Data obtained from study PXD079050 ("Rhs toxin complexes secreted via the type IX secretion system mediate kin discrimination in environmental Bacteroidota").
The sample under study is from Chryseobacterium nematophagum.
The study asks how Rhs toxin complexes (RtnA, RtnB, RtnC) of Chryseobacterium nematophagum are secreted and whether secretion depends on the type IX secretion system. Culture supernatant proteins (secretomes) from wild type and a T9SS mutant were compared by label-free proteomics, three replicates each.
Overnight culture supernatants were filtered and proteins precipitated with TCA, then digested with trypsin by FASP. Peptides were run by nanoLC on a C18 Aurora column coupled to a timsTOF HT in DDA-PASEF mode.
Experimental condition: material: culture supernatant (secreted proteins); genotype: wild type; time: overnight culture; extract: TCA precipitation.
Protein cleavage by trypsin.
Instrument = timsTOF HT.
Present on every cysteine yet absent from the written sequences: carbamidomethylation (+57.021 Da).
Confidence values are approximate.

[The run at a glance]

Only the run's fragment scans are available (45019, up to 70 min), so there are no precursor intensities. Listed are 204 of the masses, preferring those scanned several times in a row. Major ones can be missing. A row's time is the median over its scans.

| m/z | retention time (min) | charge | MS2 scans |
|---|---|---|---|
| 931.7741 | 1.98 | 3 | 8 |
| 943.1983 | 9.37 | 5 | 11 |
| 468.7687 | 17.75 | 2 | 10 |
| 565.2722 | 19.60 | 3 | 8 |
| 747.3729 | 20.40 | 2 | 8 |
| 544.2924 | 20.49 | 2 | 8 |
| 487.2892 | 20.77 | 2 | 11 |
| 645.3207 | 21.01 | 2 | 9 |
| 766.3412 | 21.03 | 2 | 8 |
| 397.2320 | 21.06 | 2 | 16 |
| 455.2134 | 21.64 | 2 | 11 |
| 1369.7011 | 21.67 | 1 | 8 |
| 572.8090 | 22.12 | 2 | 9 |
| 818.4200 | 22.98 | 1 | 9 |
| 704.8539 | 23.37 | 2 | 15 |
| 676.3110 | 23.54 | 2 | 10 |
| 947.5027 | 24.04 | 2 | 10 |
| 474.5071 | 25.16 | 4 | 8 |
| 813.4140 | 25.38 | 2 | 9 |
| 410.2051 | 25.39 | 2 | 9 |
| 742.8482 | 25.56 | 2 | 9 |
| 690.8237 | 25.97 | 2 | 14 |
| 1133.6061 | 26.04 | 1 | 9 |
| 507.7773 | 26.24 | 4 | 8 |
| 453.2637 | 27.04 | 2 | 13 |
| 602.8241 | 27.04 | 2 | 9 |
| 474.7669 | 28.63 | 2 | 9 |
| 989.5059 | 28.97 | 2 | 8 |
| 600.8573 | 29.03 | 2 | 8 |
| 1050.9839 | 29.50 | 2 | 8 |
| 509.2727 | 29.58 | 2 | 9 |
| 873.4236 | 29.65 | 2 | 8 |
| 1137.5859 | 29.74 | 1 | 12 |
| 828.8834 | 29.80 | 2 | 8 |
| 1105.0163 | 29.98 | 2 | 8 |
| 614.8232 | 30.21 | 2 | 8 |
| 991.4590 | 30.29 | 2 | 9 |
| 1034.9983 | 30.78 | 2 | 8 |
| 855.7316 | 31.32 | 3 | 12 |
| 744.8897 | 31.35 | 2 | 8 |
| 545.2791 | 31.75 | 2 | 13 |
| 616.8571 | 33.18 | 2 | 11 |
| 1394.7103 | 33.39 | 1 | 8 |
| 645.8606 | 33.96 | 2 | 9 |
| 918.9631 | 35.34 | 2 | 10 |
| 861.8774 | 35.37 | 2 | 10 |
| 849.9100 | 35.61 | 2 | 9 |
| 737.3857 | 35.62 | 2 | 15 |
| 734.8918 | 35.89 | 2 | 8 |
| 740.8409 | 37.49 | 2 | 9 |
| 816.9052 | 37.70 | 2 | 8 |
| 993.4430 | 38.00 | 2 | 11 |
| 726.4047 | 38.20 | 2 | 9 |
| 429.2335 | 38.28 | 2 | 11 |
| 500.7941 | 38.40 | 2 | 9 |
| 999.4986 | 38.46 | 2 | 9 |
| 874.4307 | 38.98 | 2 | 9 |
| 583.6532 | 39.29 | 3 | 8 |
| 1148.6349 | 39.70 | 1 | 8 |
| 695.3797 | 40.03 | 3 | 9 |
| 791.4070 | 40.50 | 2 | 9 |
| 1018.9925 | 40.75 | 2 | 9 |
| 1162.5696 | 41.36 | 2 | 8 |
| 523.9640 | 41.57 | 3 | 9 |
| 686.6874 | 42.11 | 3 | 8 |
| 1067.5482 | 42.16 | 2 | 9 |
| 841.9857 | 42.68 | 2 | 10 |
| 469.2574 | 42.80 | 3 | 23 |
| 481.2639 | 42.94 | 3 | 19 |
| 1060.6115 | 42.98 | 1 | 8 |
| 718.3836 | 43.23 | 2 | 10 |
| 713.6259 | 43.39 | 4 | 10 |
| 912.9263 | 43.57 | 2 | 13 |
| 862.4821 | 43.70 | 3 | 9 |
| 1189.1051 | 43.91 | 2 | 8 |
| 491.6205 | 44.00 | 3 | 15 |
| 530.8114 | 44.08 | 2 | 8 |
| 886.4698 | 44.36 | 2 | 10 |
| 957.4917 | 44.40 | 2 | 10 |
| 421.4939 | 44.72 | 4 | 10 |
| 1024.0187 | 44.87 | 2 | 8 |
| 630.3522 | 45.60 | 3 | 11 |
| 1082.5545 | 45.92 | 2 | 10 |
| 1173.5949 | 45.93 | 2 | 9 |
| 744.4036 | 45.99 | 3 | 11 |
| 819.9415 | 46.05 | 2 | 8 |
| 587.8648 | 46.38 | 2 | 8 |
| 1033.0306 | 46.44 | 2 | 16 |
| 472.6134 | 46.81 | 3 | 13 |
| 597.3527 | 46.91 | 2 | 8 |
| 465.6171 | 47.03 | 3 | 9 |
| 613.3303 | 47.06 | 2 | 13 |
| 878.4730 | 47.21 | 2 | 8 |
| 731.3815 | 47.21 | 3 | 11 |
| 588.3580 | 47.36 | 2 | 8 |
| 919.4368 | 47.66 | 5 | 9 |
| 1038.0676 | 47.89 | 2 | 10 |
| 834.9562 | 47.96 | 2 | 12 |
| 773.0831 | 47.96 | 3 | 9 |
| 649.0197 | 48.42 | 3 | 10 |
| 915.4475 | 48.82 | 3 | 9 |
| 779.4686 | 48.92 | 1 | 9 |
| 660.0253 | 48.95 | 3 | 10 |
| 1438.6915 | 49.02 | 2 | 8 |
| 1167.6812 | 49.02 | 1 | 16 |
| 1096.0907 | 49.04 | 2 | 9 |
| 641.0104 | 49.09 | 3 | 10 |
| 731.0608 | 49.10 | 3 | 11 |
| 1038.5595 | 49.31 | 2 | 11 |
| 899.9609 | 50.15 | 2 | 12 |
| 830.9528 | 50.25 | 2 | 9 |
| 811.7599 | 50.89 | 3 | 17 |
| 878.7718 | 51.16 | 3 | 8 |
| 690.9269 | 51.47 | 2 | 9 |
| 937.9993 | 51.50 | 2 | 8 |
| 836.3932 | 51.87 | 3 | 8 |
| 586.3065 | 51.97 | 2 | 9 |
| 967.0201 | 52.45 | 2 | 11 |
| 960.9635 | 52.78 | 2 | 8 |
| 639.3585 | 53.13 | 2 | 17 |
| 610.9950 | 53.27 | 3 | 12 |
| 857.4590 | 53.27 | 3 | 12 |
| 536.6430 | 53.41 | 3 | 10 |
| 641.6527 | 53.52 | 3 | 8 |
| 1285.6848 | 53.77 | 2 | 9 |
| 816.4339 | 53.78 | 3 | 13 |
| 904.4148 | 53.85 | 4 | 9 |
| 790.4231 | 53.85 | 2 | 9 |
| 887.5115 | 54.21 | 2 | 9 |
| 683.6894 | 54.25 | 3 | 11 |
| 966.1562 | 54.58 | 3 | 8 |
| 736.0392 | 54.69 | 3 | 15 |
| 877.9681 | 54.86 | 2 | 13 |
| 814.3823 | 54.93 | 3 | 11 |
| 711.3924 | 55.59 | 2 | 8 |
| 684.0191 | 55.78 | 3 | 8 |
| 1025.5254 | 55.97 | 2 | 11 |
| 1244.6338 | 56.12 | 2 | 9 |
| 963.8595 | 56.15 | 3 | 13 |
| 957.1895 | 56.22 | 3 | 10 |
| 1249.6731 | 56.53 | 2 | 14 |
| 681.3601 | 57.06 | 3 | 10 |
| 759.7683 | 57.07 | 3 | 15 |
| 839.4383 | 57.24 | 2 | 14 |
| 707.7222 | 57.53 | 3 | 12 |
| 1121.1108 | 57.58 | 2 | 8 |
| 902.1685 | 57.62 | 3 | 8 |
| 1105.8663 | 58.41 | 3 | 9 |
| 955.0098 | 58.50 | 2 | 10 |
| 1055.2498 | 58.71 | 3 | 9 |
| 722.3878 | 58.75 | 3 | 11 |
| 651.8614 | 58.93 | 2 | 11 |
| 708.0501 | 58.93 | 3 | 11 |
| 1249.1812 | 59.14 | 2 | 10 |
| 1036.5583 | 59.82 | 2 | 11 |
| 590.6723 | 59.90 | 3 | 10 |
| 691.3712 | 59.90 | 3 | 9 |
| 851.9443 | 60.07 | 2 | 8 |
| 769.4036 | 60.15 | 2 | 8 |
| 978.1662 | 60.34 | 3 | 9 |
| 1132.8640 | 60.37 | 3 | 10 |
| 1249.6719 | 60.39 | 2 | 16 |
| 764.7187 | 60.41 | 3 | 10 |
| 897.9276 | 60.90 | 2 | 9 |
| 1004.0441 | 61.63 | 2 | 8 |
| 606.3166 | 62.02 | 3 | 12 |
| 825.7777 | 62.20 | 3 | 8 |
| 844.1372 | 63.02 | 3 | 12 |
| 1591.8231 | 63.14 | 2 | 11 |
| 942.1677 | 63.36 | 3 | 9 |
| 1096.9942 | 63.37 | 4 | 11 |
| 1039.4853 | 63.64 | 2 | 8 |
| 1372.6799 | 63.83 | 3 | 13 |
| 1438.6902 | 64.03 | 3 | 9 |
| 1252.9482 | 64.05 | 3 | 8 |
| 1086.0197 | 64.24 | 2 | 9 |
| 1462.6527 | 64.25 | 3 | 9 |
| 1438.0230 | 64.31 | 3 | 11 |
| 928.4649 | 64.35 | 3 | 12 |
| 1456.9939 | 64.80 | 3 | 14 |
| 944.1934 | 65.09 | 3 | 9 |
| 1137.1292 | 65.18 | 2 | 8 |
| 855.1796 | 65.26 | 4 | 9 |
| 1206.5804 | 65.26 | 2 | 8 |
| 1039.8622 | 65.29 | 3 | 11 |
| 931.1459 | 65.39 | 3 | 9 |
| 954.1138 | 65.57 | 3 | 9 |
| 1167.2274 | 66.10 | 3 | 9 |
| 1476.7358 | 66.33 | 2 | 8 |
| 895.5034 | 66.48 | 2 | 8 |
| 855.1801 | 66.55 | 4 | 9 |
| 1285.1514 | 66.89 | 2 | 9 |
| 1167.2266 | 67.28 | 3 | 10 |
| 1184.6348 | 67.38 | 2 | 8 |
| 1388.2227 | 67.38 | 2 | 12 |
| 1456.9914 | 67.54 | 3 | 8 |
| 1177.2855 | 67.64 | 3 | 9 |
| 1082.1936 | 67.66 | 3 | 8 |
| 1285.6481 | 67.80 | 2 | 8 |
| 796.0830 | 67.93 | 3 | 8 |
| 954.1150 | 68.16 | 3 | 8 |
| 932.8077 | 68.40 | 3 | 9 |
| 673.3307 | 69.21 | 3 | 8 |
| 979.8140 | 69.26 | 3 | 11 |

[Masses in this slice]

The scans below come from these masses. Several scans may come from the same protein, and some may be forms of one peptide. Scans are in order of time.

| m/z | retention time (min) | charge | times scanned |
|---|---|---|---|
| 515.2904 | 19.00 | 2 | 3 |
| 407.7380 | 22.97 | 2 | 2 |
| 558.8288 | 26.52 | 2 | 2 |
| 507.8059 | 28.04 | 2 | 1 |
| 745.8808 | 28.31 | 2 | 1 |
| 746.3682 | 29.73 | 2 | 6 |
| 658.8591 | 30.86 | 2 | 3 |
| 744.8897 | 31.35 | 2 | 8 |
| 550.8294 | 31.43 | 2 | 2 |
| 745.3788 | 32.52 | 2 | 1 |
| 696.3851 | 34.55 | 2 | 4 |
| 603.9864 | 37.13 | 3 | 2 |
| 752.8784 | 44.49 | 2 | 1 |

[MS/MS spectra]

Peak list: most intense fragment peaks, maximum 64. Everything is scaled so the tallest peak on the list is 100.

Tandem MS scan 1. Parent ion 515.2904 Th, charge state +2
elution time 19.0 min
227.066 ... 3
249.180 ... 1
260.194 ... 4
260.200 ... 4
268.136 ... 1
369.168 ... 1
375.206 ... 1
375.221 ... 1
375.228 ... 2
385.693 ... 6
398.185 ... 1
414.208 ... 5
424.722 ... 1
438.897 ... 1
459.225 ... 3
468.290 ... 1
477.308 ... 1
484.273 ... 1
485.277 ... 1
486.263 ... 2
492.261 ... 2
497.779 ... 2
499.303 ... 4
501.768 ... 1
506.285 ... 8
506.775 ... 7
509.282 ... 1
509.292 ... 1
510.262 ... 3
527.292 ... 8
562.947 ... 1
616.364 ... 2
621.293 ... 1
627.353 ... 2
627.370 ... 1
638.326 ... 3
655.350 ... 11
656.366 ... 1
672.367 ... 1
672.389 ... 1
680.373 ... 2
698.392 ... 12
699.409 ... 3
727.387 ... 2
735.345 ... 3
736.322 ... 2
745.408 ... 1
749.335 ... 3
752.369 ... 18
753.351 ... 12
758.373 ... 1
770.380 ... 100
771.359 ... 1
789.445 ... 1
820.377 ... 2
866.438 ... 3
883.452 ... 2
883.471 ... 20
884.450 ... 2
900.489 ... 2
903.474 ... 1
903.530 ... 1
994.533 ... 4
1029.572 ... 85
Interpreted peaks:
- y2, 260.19
- y3, 375.22
- y5, 616.36
- y6, 745.41
- b3, 414.21
- b4, 527.29
- b5, 655.35
- b6, 770.38
- b6++, 385.69
- b7, 883.47
- y4-H2O, 485.28
- y4-NH3, 486.26
- y6-H2O, 727.39
- b2-NH3, 268.14
- b4-H2O, 509.28
- b4-NH3, 510.26
- b5-NH3, 638.33
- b6-H2O, 752.37
- b6-NH3, 753.35
- b7-NH3, 866.44
- a5, 627.35
- parent-H2O++, 506.29
- parent-NH3++, 506.78
- parent, 1029.57
Putative peptide: QREIQDLK [almost certain, 99%]

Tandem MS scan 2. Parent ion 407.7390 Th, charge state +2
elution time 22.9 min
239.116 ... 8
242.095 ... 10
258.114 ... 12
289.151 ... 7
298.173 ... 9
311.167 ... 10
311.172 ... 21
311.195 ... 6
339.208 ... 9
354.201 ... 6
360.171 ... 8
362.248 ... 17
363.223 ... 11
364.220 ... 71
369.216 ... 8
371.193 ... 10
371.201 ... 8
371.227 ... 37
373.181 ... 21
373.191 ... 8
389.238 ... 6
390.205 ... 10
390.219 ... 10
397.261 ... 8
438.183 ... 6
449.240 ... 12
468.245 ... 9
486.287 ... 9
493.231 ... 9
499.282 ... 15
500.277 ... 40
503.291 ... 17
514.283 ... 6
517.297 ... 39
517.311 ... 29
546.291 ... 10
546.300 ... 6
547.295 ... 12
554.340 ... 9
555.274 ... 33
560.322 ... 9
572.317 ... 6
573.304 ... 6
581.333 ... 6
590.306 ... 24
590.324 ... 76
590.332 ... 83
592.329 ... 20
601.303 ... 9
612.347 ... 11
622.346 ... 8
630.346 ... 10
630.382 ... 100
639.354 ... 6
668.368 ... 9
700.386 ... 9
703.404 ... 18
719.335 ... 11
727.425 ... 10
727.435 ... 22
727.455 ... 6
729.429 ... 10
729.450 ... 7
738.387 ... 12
Interpreted peaks:
- y3, 389.24
- y4, 517.30
- y5, 630.38
- y6, 727.44
- y6++, 364.22
- b3, 298.17
- b5, 555.27
- b6, 668.37
- y3-H2O, 371.23
- y4-H2O, 499.28
- y4-NH3, 500.28
- IQE internal, 371.19
- PIQE internal, 468.25
Putative peptide: SPIQEIK [almost certain, 99%]

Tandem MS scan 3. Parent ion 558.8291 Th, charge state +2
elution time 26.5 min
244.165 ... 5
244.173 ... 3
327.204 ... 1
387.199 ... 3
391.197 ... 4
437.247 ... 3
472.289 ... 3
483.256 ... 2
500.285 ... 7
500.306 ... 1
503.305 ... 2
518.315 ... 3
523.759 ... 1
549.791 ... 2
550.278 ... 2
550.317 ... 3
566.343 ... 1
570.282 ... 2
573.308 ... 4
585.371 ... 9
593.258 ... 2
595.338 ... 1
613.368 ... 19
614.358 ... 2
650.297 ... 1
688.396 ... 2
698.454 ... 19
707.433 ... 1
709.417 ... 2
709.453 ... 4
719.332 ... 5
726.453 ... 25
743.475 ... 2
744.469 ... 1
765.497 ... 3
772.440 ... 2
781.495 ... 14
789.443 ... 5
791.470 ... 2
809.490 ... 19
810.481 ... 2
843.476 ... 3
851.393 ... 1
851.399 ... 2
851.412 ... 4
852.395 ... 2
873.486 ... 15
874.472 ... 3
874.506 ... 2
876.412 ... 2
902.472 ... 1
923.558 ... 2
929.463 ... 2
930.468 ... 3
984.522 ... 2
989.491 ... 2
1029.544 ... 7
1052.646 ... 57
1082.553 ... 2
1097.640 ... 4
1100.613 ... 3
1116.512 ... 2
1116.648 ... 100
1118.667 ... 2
Interpreted peaks:
- y2, 244.17
- y3, 391.20
- b3, 387.20
- b4, 500.29
- b5, 613.37
- b6, 726.45
- b7, 873.49
- b7++, 437.25
- y3-CH4SO, 327.20
- b4-NH3, 483.26
- b6-NH3, 709.42
- b7-CH4SO, 809.49
- a4, 472.29
- a5, 585.37
- a6, 698.45
- parent-NH3++, 550.32
- parent, 1116.65
Putative peptide: RTEIIIM(ox)PK [almost certain, 99%]

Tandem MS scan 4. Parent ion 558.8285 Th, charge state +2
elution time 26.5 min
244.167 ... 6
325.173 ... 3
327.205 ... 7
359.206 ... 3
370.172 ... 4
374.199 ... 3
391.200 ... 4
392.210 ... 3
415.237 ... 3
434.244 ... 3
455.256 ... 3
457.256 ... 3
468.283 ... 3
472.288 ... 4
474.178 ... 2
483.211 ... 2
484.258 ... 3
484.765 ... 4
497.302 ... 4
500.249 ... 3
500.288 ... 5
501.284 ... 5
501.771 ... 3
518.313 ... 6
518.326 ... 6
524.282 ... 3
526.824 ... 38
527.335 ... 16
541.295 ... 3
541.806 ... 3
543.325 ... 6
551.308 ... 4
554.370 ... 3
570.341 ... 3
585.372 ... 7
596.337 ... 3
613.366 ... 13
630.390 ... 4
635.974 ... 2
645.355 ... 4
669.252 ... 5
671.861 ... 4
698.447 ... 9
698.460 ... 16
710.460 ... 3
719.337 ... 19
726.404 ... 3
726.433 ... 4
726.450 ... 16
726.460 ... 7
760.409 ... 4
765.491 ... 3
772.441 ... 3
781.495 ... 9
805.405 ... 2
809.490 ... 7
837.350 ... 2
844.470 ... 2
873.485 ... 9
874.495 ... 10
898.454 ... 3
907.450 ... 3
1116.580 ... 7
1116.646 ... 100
Same precursor as scan 3 and at about the same time. Recurring here: scan 3's b5, b6, b7, y2 and y3.
Interpreted peaks:
- y2, 244.17
- y3, 391.20
- b5, 613.37
- b6, 726.45
- b7, 873.49
- y3-CH4SO, 327.21
- b3-NH3, 370.17
- b5-NH3, 596.34
- b7-CH4SO, 809.49
- a3, 359.21
- a5, 585.37
- a6, 698.46
- parent-CH4SO++, 526.82
- parent, 1116.65
- b7 isotope, 874.50
Putative peptide: RTEIIIM(ox)PK [highly likely, 90%]

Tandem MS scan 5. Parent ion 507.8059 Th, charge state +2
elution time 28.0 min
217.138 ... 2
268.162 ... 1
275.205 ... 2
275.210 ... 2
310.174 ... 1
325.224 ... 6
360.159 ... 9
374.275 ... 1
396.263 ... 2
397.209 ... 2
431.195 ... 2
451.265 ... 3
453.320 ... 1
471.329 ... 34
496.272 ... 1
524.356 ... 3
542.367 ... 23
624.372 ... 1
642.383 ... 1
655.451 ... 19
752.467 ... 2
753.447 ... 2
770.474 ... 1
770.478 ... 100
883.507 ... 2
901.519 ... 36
Interpreted peaks:
- y2, 275.21
- y3, 374.28
- y4, 471.33
- y5, 542.37
- y6, 655.45
- y7, 770.48
- y8, 901.52
- y8++, 451.27
- b3, 360.16
- y4-H2O, 453.32
- y7-H2O, 752.47
- y7-NH3, 753.45
- y8-H2O, 883.51
- a2, 217.14
- PVK internal, 325.22
- APVK internal, 396.26
- DIAP internal, 397.21
- MDIA internal, 431.20
Putative peptide: LMDIAPVKK [almost certain, 99%]

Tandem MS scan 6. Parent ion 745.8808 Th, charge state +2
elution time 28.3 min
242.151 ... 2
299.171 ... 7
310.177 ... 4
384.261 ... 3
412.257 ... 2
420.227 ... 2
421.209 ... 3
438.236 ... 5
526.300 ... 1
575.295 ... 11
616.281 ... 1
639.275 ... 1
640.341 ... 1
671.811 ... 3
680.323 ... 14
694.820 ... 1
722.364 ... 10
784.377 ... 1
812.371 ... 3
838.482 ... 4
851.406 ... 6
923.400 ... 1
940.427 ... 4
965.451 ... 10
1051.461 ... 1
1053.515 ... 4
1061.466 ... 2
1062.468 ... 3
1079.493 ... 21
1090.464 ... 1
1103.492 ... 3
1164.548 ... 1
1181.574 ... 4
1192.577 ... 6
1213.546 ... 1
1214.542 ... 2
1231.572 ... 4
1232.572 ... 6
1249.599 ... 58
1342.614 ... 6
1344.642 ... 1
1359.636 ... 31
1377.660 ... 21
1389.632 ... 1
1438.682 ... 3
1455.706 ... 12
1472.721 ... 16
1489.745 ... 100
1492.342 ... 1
Interpreted peaks:
- y2, 310.18
- y3, 438.24
- y4, 575.30
- y5, 722.36
- y6, 851.41
- y7, 965.45
- y8, 1079.49
- y9, 1192.58
- y10, 1249.60
- y11, 1377.66
- b2, 242.15
- b3, 299.17
- b4, 412.26
- b5, 526.30
- b6, 640.34
- b9, 1053.52
- b10, 1181.57
- b11, 1344.64
- y3-H2O, 420.23
- y3-NH3, 421.21
- y8-NH3, 1062.47
- y10-NH3, 1232.57
- y11-H2O, 1359.64
- y11-H2O++, 680.32
- b10-NH3, 1164.55
- a4, 384.26
Putative peptide: IQGLNNEFHQYK [almost certain, 99%]

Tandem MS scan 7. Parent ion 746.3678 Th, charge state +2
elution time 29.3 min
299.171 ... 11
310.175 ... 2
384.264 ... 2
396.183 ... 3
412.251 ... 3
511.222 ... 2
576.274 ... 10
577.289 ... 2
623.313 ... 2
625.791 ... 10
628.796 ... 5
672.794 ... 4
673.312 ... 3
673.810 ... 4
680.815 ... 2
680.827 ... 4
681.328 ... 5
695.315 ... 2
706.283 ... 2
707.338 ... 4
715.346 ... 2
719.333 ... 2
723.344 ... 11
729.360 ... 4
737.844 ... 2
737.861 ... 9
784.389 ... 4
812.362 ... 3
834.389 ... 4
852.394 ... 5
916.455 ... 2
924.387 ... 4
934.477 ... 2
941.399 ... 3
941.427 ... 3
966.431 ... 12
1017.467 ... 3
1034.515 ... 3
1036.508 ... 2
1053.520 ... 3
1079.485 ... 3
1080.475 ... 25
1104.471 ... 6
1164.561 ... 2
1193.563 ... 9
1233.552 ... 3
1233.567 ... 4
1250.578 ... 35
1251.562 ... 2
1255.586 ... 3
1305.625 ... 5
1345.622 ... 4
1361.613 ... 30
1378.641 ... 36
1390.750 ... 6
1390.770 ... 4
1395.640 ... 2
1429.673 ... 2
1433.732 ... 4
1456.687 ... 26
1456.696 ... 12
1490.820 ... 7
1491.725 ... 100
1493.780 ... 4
Against scan 6, this peptide measures about 0.97 Da heavier. Shared peaks include that scan's b3, b4, b9 and y2. Moved by the same mass: that scan's b11 to 1345.62, y4 to 576.27, y5 to 723.34, y6 to 852.39, y7 to 966.43.
Interpreted peaks:
- y2, 310.18
- y4, 576.27
- y5, 723.34
- y6, 852.39
- y7, 966.43
- y8, 1080.48
- y9, 1193.56
- y10, 1250.58
- y10++, 625.79
- y11, 1378.64
- b3, 299.17
- b4, 412.25
- b8, 916.46
- b9, 1053.52
- b11, 1345.62
- b11++, 673.31
- y6-H2O, 834.39
- y10-NH3, 1233.55
- y11-NH3, 1361.61
- y11-H2O++, 680.82
- b6-NH3, 623.31
- b10-H2O, 1164.56
- parent-NH3++, 737.84
- parent, 1491.73
- b11++ isotope, 673.81
Putative peptide: IQGLNNEFHQ(deam)YK [almost certain, 98%]

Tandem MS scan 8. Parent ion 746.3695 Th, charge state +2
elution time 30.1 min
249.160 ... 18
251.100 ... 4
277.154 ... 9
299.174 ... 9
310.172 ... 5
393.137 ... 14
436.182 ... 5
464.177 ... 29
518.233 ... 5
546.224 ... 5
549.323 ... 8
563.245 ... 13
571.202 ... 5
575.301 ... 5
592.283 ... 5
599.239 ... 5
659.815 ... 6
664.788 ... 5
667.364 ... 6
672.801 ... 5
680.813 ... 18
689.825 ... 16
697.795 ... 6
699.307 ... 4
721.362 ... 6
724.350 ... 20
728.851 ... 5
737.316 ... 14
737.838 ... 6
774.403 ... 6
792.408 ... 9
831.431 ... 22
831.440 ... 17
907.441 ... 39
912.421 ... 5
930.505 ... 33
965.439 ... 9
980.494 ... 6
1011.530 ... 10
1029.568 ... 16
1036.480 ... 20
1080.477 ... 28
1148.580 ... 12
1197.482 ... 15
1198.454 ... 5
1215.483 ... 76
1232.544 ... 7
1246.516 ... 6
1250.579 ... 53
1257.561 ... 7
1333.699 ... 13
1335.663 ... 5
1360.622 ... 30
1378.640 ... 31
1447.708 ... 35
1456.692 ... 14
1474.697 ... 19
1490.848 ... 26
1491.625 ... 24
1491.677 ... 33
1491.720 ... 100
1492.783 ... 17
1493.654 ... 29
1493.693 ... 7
Same precursor as scan 7. A modification may sit on another residue here, which would move the fragments between the two sites. Shared peaks include scan 7's b3, y2, y8, y10 and y11.
Interpreted peaks:
- y2, 310.17
- y4, 575.30
- y7, 965.44
- y8, 1080.48
- y10, 1250.58
- y11, 1378.64
- y11++, 689.83
- b3, 299.17
- y11-H2O, 1360.62
- y11-H2O++, 680.81
- b9-H2O, 1036.48
- b11-NH3++, 664.79
- parent-NH3++, 737.84
- parent, 1491.72
Putative peptide: IQGLN(deam)NEFHQYK [highly likely, 90%] or IQGLNN(deam)EFHQYK [less likely, 5%]
The fragments leave the site open.

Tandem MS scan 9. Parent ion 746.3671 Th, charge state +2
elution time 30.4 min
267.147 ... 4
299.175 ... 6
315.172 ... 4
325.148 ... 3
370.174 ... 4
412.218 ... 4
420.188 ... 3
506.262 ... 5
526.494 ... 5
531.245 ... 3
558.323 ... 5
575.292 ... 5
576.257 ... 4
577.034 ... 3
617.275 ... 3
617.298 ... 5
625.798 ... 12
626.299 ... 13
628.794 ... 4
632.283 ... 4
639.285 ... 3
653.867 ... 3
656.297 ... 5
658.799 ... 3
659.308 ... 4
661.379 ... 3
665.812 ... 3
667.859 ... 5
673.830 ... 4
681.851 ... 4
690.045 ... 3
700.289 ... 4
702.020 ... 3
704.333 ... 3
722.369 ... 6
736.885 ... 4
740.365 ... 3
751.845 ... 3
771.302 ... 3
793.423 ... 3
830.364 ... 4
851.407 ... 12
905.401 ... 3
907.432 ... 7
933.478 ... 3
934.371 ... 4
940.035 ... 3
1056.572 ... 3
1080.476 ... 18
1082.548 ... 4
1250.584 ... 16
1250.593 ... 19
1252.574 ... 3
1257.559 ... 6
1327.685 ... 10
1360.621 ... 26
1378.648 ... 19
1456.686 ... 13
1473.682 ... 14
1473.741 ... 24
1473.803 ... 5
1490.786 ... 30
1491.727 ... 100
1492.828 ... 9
The same precursor as scan 7. A modification may sit on another residue here, which would move the fragments between the two sites. The peaks in common include that scan's b3, y8, y10, y10++ and y11.
Interpreted peaks:
- y4, 575.29
- y5, 722.37
- y6, 851.41
- y8, 1080.48
- y10, 1250.58
- y10++, 625.80
- y11, 1378.65
- b3, 299.18
- y10-NH3++, 617.28
- y11-H2O, 1360.62
- parent, 1491.73
- FHQY internal, 576.26
- y10++ isotope, 626.30
Putative peptide: IQGLNN(deam)EFHQYK [more likely than not, 70%] or IQGLN(deam)NEFHQYK [less likely, 30%]
The fragments leave the site open.

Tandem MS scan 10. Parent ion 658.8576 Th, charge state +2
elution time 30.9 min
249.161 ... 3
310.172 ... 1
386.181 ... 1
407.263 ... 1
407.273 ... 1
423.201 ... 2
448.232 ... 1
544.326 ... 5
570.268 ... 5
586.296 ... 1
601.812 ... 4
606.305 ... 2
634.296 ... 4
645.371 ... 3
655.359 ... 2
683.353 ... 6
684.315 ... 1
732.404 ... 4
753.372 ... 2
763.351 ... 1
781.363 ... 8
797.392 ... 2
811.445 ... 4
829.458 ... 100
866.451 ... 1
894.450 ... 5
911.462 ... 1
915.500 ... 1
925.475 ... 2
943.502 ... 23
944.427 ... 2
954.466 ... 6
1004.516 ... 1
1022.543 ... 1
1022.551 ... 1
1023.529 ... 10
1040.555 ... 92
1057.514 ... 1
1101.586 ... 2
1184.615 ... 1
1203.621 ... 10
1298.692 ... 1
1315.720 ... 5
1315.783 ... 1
Interpreted peaks:
- y3, 407.26
- y4, 544.33
- y5, 645.37
- y6, 732.40
- y7, 829.46
- y8, 943.50
- y9, 1040.56
- y10, 1203.62
- b9, 1057.51
- y7-H2O, 811.45
- y9-H2O, 1022.54
- y9-NH3, 1023.53
- a2, 249.16
- THF internal, 386.18
- PSTH internal, 423.20
- PSTHF internal, 570.27
- PNPSTH internal, 634.30
- PSTHFI internal, 683.35
Putative peptide: LYPNPSTHFIK [almost certain, 99%]

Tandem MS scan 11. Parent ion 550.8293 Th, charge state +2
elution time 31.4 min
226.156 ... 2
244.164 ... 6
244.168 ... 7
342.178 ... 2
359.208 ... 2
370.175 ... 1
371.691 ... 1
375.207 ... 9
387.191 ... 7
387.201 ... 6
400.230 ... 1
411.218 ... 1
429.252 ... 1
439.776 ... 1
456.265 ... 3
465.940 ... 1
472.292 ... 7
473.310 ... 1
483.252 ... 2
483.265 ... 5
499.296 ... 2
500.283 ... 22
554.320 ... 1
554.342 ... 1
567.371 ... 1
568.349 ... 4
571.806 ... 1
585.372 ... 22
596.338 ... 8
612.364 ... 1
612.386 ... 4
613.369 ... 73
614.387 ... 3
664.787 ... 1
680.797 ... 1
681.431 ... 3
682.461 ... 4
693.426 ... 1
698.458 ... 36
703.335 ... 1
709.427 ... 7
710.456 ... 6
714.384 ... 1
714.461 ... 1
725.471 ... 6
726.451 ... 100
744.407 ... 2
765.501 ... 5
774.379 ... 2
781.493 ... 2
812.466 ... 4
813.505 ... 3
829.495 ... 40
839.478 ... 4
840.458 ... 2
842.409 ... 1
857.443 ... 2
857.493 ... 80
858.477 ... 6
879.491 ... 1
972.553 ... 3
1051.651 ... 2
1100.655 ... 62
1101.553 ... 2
Compared with scan 4, the neutral mass is about 16.00 Da lighter. Shared peaks include that scan's b5, b6 and y2. Shifted by that mass: scan 4's b7 to 857.49, y3 to 375.21.
Interpreted peaks:
- y2, 244.16
- y3, 375.21
- y6, 714.46
- b3, 387.20
- b4, 500.28
- b5, 613.37
- b6, 726.45
- b7, 857.49
- b7++, 429.25
- y2-H2O, 226.16
- b3-NH3, 370.18
- b4-NH3, 483.25
- b5-NH3, 596.34
- b6-NH3, 709.43
- b7-H2O, 839.48
- b7-NH3, 840.46
- a3, 359.21
- a4, 472.29
- a5, 585.37
- a6, 698.46
- a7, 829.50
- parent, 1100.66
Putative peptide: RTEIIIMPK [almost certain, 99%]

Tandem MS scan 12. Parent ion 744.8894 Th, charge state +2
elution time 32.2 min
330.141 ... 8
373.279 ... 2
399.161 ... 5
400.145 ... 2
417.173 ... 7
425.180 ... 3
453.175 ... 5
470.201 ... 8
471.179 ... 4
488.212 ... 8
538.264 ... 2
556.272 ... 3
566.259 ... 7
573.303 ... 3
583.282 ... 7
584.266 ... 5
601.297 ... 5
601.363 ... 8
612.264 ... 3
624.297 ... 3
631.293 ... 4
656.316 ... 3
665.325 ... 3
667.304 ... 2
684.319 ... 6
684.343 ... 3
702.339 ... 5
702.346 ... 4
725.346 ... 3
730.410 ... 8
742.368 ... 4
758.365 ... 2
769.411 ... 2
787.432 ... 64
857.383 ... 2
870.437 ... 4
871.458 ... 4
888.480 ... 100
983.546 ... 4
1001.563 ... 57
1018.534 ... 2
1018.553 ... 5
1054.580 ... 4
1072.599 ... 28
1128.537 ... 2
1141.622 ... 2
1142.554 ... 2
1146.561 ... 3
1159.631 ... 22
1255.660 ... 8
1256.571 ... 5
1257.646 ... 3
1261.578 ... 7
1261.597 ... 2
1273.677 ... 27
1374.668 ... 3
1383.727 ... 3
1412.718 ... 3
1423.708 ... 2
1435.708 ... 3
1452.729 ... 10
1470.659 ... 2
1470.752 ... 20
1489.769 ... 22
Interpreted peaks:
- y3, 373.28
- y5, 601.36
- y6, 730.41
- y7, 787.43
- y8, 888.48
- y9, 1001.56
- y10, 1072.60
- y11, 1159.63
- y12, 1273.68
- b3, 330.14
- b4, 417.17
- b5, 488.21
- b6, 601.30
- b7, 702.34
- y8-NH3, 871.46
- y9-H2O, 983.55
- y10-H2O, 1054.58
- y11-H2O, 1141.62
- y12-H2O, 1255.66
- y13-H2O, 1383.73
- b4-H2O, 399.16
- b4-NH3, 400.15
- b5-H2O, 470.20
- b5-NH3, 471.18
- b6-H2O, 583.28
- b6-NH3, 584.27
- a6, 573.30
Putative peptide: SQNSALTGENNLLK [almost certain, 99%]

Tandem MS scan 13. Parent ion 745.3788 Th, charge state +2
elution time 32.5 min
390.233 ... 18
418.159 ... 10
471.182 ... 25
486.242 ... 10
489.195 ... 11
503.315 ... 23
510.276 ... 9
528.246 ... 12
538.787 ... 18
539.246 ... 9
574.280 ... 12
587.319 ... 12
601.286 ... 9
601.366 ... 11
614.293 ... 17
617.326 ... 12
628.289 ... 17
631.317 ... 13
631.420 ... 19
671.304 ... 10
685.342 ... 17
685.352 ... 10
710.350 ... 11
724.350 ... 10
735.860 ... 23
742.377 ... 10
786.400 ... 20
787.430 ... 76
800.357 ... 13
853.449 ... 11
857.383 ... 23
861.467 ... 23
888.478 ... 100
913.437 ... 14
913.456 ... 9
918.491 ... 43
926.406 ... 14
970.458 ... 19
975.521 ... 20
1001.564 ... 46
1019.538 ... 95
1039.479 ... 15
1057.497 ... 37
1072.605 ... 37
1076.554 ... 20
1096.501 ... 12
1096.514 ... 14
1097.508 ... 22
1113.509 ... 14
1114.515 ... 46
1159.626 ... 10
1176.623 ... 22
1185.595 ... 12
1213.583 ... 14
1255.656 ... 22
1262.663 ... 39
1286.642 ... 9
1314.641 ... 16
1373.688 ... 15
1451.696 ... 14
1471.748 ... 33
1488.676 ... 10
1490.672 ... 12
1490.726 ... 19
Compared with scan 12, this peptide measures about 0.98 Da heavier. Recurring here: that scan's y5, y7, y8, y9, y10 and y11. Moved by the same mass: scan 12's b4 to 418.16, b5 to 489.20.
Interpreted peaks:
- y5, 601.37
- y7, 787.43
- y8, 888.48
- y9, 1001.56
- y10, 1072.61
- y11, 1159.63
- b4, 418.16
- b5, 489.20
- y12-H2O, 1255.66
- b5-H2O, 471.18
Putative peptide: SQ(deam)NSALTGENNLLK [highly likely, 85%] or SQN(deam)SALTGENNLLK [less likely, 5%]
The fragments leave the site open.

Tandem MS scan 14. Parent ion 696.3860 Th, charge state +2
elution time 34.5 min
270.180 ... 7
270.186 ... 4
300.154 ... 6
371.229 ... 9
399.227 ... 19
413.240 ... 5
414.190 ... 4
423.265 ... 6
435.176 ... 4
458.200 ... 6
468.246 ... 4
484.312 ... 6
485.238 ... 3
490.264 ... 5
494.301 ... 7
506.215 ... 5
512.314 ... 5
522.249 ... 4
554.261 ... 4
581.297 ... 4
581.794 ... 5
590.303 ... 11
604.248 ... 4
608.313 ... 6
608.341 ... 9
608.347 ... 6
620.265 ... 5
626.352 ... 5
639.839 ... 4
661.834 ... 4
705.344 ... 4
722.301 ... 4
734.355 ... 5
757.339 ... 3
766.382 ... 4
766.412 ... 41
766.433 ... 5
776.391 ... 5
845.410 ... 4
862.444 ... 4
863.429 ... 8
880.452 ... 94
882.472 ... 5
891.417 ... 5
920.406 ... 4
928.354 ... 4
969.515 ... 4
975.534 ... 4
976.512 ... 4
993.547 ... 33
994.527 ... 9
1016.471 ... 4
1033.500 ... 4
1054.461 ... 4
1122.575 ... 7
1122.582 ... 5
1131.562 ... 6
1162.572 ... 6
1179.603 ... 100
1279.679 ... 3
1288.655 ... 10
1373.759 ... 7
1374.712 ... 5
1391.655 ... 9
Interpreted peaks:
- y3, 423.27
- y4, 494.30
- y5, 608.34
- y7, 766.41
- y8, 880.45
- y9, 993.55
- y10, 1122.58
- y11, 1179.60
- y11++, 590.30
- y12++, 639.84
- b3, 270.18
- b4, 399.23
- b5, 512.31
- b6, 626.35
- b10, 969.52
- y8-H2O, 862.44
- y8-NH3, 863.43
- y9-H2O, 975.53
- y9-NH3, 976.51
- y11-NH3, 1162.57
- y11-H2O++, 581.30
- y11-NH3++, 581.79
- a4, 371.23
- a5, 484.31
- GEI internal, 300.15
Putative peptide: LVGEINASNAYIK [almost certain, 99%]

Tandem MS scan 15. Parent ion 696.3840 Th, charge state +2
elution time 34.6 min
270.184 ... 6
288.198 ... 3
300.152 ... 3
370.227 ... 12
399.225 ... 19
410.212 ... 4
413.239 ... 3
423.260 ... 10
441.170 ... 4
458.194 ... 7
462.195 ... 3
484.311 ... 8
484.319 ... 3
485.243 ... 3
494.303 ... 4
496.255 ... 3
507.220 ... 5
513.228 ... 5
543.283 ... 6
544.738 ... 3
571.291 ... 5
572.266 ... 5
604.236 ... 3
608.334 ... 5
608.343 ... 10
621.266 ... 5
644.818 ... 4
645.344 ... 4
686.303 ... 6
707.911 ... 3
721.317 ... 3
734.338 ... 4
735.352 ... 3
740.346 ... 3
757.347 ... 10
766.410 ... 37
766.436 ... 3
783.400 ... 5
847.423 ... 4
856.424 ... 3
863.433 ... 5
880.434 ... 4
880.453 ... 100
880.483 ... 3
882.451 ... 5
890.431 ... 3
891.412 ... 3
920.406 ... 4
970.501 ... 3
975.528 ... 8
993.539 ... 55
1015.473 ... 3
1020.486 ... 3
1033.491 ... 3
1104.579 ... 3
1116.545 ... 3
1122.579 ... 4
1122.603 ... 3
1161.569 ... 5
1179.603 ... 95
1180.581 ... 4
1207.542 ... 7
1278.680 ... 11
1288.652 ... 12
The same precursor as scan 14 and at about the same time. The peaks in common include scan 14's y3, y4, y5, y7, y8, y9, y10 and y11.
Interpreted peaks:
- y3, 423.26
- y4, 494.30
- y5, 608.34
- y7, 766.41
- y8, 880.45
- y9, 993.54
- y10, 1122.58
- y11, 1179.60
- y12, 1278.68
- b3, 270.18
- b4, 399.23
- y8-NH3, 863.43
- y9-H2O, 975.53
- y10-H2O, 1104.58
Putative peptide: LVGEINASNAYIK [almost certain, 99%]

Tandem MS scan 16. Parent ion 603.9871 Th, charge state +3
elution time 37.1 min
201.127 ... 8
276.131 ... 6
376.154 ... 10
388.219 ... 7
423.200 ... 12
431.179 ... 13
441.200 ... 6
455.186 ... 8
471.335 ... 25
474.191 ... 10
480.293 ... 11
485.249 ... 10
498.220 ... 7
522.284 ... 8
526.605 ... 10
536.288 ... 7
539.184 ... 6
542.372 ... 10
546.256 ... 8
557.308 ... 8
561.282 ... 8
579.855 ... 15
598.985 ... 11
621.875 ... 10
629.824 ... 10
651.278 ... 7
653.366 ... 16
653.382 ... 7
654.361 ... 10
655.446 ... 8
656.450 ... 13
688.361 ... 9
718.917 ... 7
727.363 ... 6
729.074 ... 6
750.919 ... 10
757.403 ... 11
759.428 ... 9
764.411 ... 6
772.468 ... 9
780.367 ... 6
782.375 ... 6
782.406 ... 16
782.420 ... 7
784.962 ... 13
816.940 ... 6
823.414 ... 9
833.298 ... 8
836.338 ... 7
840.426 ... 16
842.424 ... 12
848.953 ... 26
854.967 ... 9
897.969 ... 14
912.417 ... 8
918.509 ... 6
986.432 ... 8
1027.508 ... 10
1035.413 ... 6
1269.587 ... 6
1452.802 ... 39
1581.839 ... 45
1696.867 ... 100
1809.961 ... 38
Against scan 5, this peptide measures about 795.34 Da heavier. Shared peaks include that scan's y4, y5 and y6. Moved by the same mass: that scan's y8 to 1696.87 (y14 here).
Interpreted peaks:
- y4, 471.34
- y5, 542.37
- y6, 655.45
- y10++, 579.86
- y11++, 653.37
- y12, 1452.80
- y13, 1581.84
- y14, 1696.87
- b6, 780.37
- y13-H2O++, 782.42
- y14-NH3++, 840.43
- b14-H2O++, 823.41
- a2, 201.13
- parent, 1809.96
- LM(ox)D internal, 376.15
- DEFM(ox) internal, 539.18
Putative peptide: LDEFM(ox)KLM(ox)DIAPVKK [almost certain, 99%]

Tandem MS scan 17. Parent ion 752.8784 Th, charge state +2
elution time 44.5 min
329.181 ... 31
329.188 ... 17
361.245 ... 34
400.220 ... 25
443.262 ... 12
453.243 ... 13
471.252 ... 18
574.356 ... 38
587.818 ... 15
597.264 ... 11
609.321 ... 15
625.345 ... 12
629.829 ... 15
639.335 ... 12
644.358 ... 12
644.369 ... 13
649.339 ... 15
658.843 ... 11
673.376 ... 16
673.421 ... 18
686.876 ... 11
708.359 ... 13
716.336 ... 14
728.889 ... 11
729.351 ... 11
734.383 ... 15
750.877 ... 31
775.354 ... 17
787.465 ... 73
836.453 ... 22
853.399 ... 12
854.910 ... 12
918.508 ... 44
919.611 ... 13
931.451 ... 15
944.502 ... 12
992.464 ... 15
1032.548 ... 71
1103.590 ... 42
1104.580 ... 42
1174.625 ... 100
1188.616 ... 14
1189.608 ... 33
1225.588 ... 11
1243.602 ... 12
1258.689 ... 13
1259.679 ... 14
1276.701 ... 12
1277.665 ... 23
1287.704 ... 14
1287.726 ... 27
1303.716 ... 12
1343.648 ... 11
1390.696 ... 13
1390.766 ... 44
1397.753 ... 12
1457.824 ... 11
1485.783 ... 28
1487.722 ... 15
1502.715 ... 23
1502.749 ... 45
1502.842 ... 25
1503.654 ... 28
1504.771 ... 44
Interpreted peaks: no assignments
Putative peptide: none found
A peptide near this m/z would explain some peaks: SQIAANMNVNVTLK (2+, m/z 751.90): b3 329.18, y3 361.25, b4 400.22, b5 471.25, y5 574.36, y6 673.42, b7 716.34, y7 787.47, y8 918.51, y9 1032.55, y10 1103.59, y11 1174.63, b12 1243.60, y12 1287.70

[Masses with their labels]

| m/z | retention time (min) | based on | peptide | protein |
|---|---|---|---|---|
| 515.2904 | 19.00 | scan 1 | QREIQDLK | OmpA-like domain-containing protein (A0A3M7L6L2) |
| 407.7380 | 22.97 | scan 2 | SPIQEIK | DUF3472 domain-containing protein (A0A3M7LB49) |
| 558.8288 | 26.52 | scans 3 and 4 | RTEIIIM(ox)PK | OmpA-like domain-containing protein (A0A3M7L6L2) |
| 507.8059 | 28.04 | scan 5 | LMDIAPVKK | OmpA-like domain-containing protein (A0A3M7L6L2) |
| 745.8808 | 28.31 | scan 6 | IQGLNNEFHQYK | DUF3472 domain-containing protein (A0A3M7LB49) |
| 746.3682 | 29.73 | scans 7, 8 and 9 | IQGLNNEFHQ(deam)YK | DUF3472 domain-containing protein (A0A3M7LB49) |
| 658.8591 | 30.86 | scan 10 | LYPNPSTHFIK | DUF3472 domain-containing protein (A0A3M7LB49) |
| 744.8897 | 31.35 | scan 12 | SQNSALTGENNLLK | OmpA-like domain-containing protein (A0A3M7L6L2) |
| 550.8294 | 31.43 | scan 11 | RTEIIIMPK | OmpA-like domain-containing protein (A0A3M7L6L2) |
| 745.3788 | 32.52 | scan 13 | SQ(deam)NSALTGENNLLK (site uncertain) | OmpA-like domain-containing protein (A0A3M7L6L2) |
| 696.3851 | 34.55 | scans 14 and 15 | LVGEINASNAYIK | OmpA-like domain-containing protein (A0A3M7L6L2) |
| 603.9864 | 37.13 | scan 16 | LDEFM(ox)KLM(ox)DIAPVKK | OmpA-like domain-containing protein (A0A3M7L6L2) |
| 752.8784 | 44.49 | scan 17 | no label | - |

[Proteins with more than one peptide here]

- Scans 1, 3, 4, 5, 11, 12, 13, 14, 15 and 16: 6 peptides of OmpA-like domain-containing protein (D1632_17665, A0A3M7L6L2). These scans cover residues 43-64, 91-103 and 255-278 of its 278 residues.
- Scans 2, 6, 7, 8, 9 and 10: 3 peptides of DUF3472 domain-containing protein (D1632_14290, A0A3M7LB49). These scans cover residues 473-502 of its 553 residues.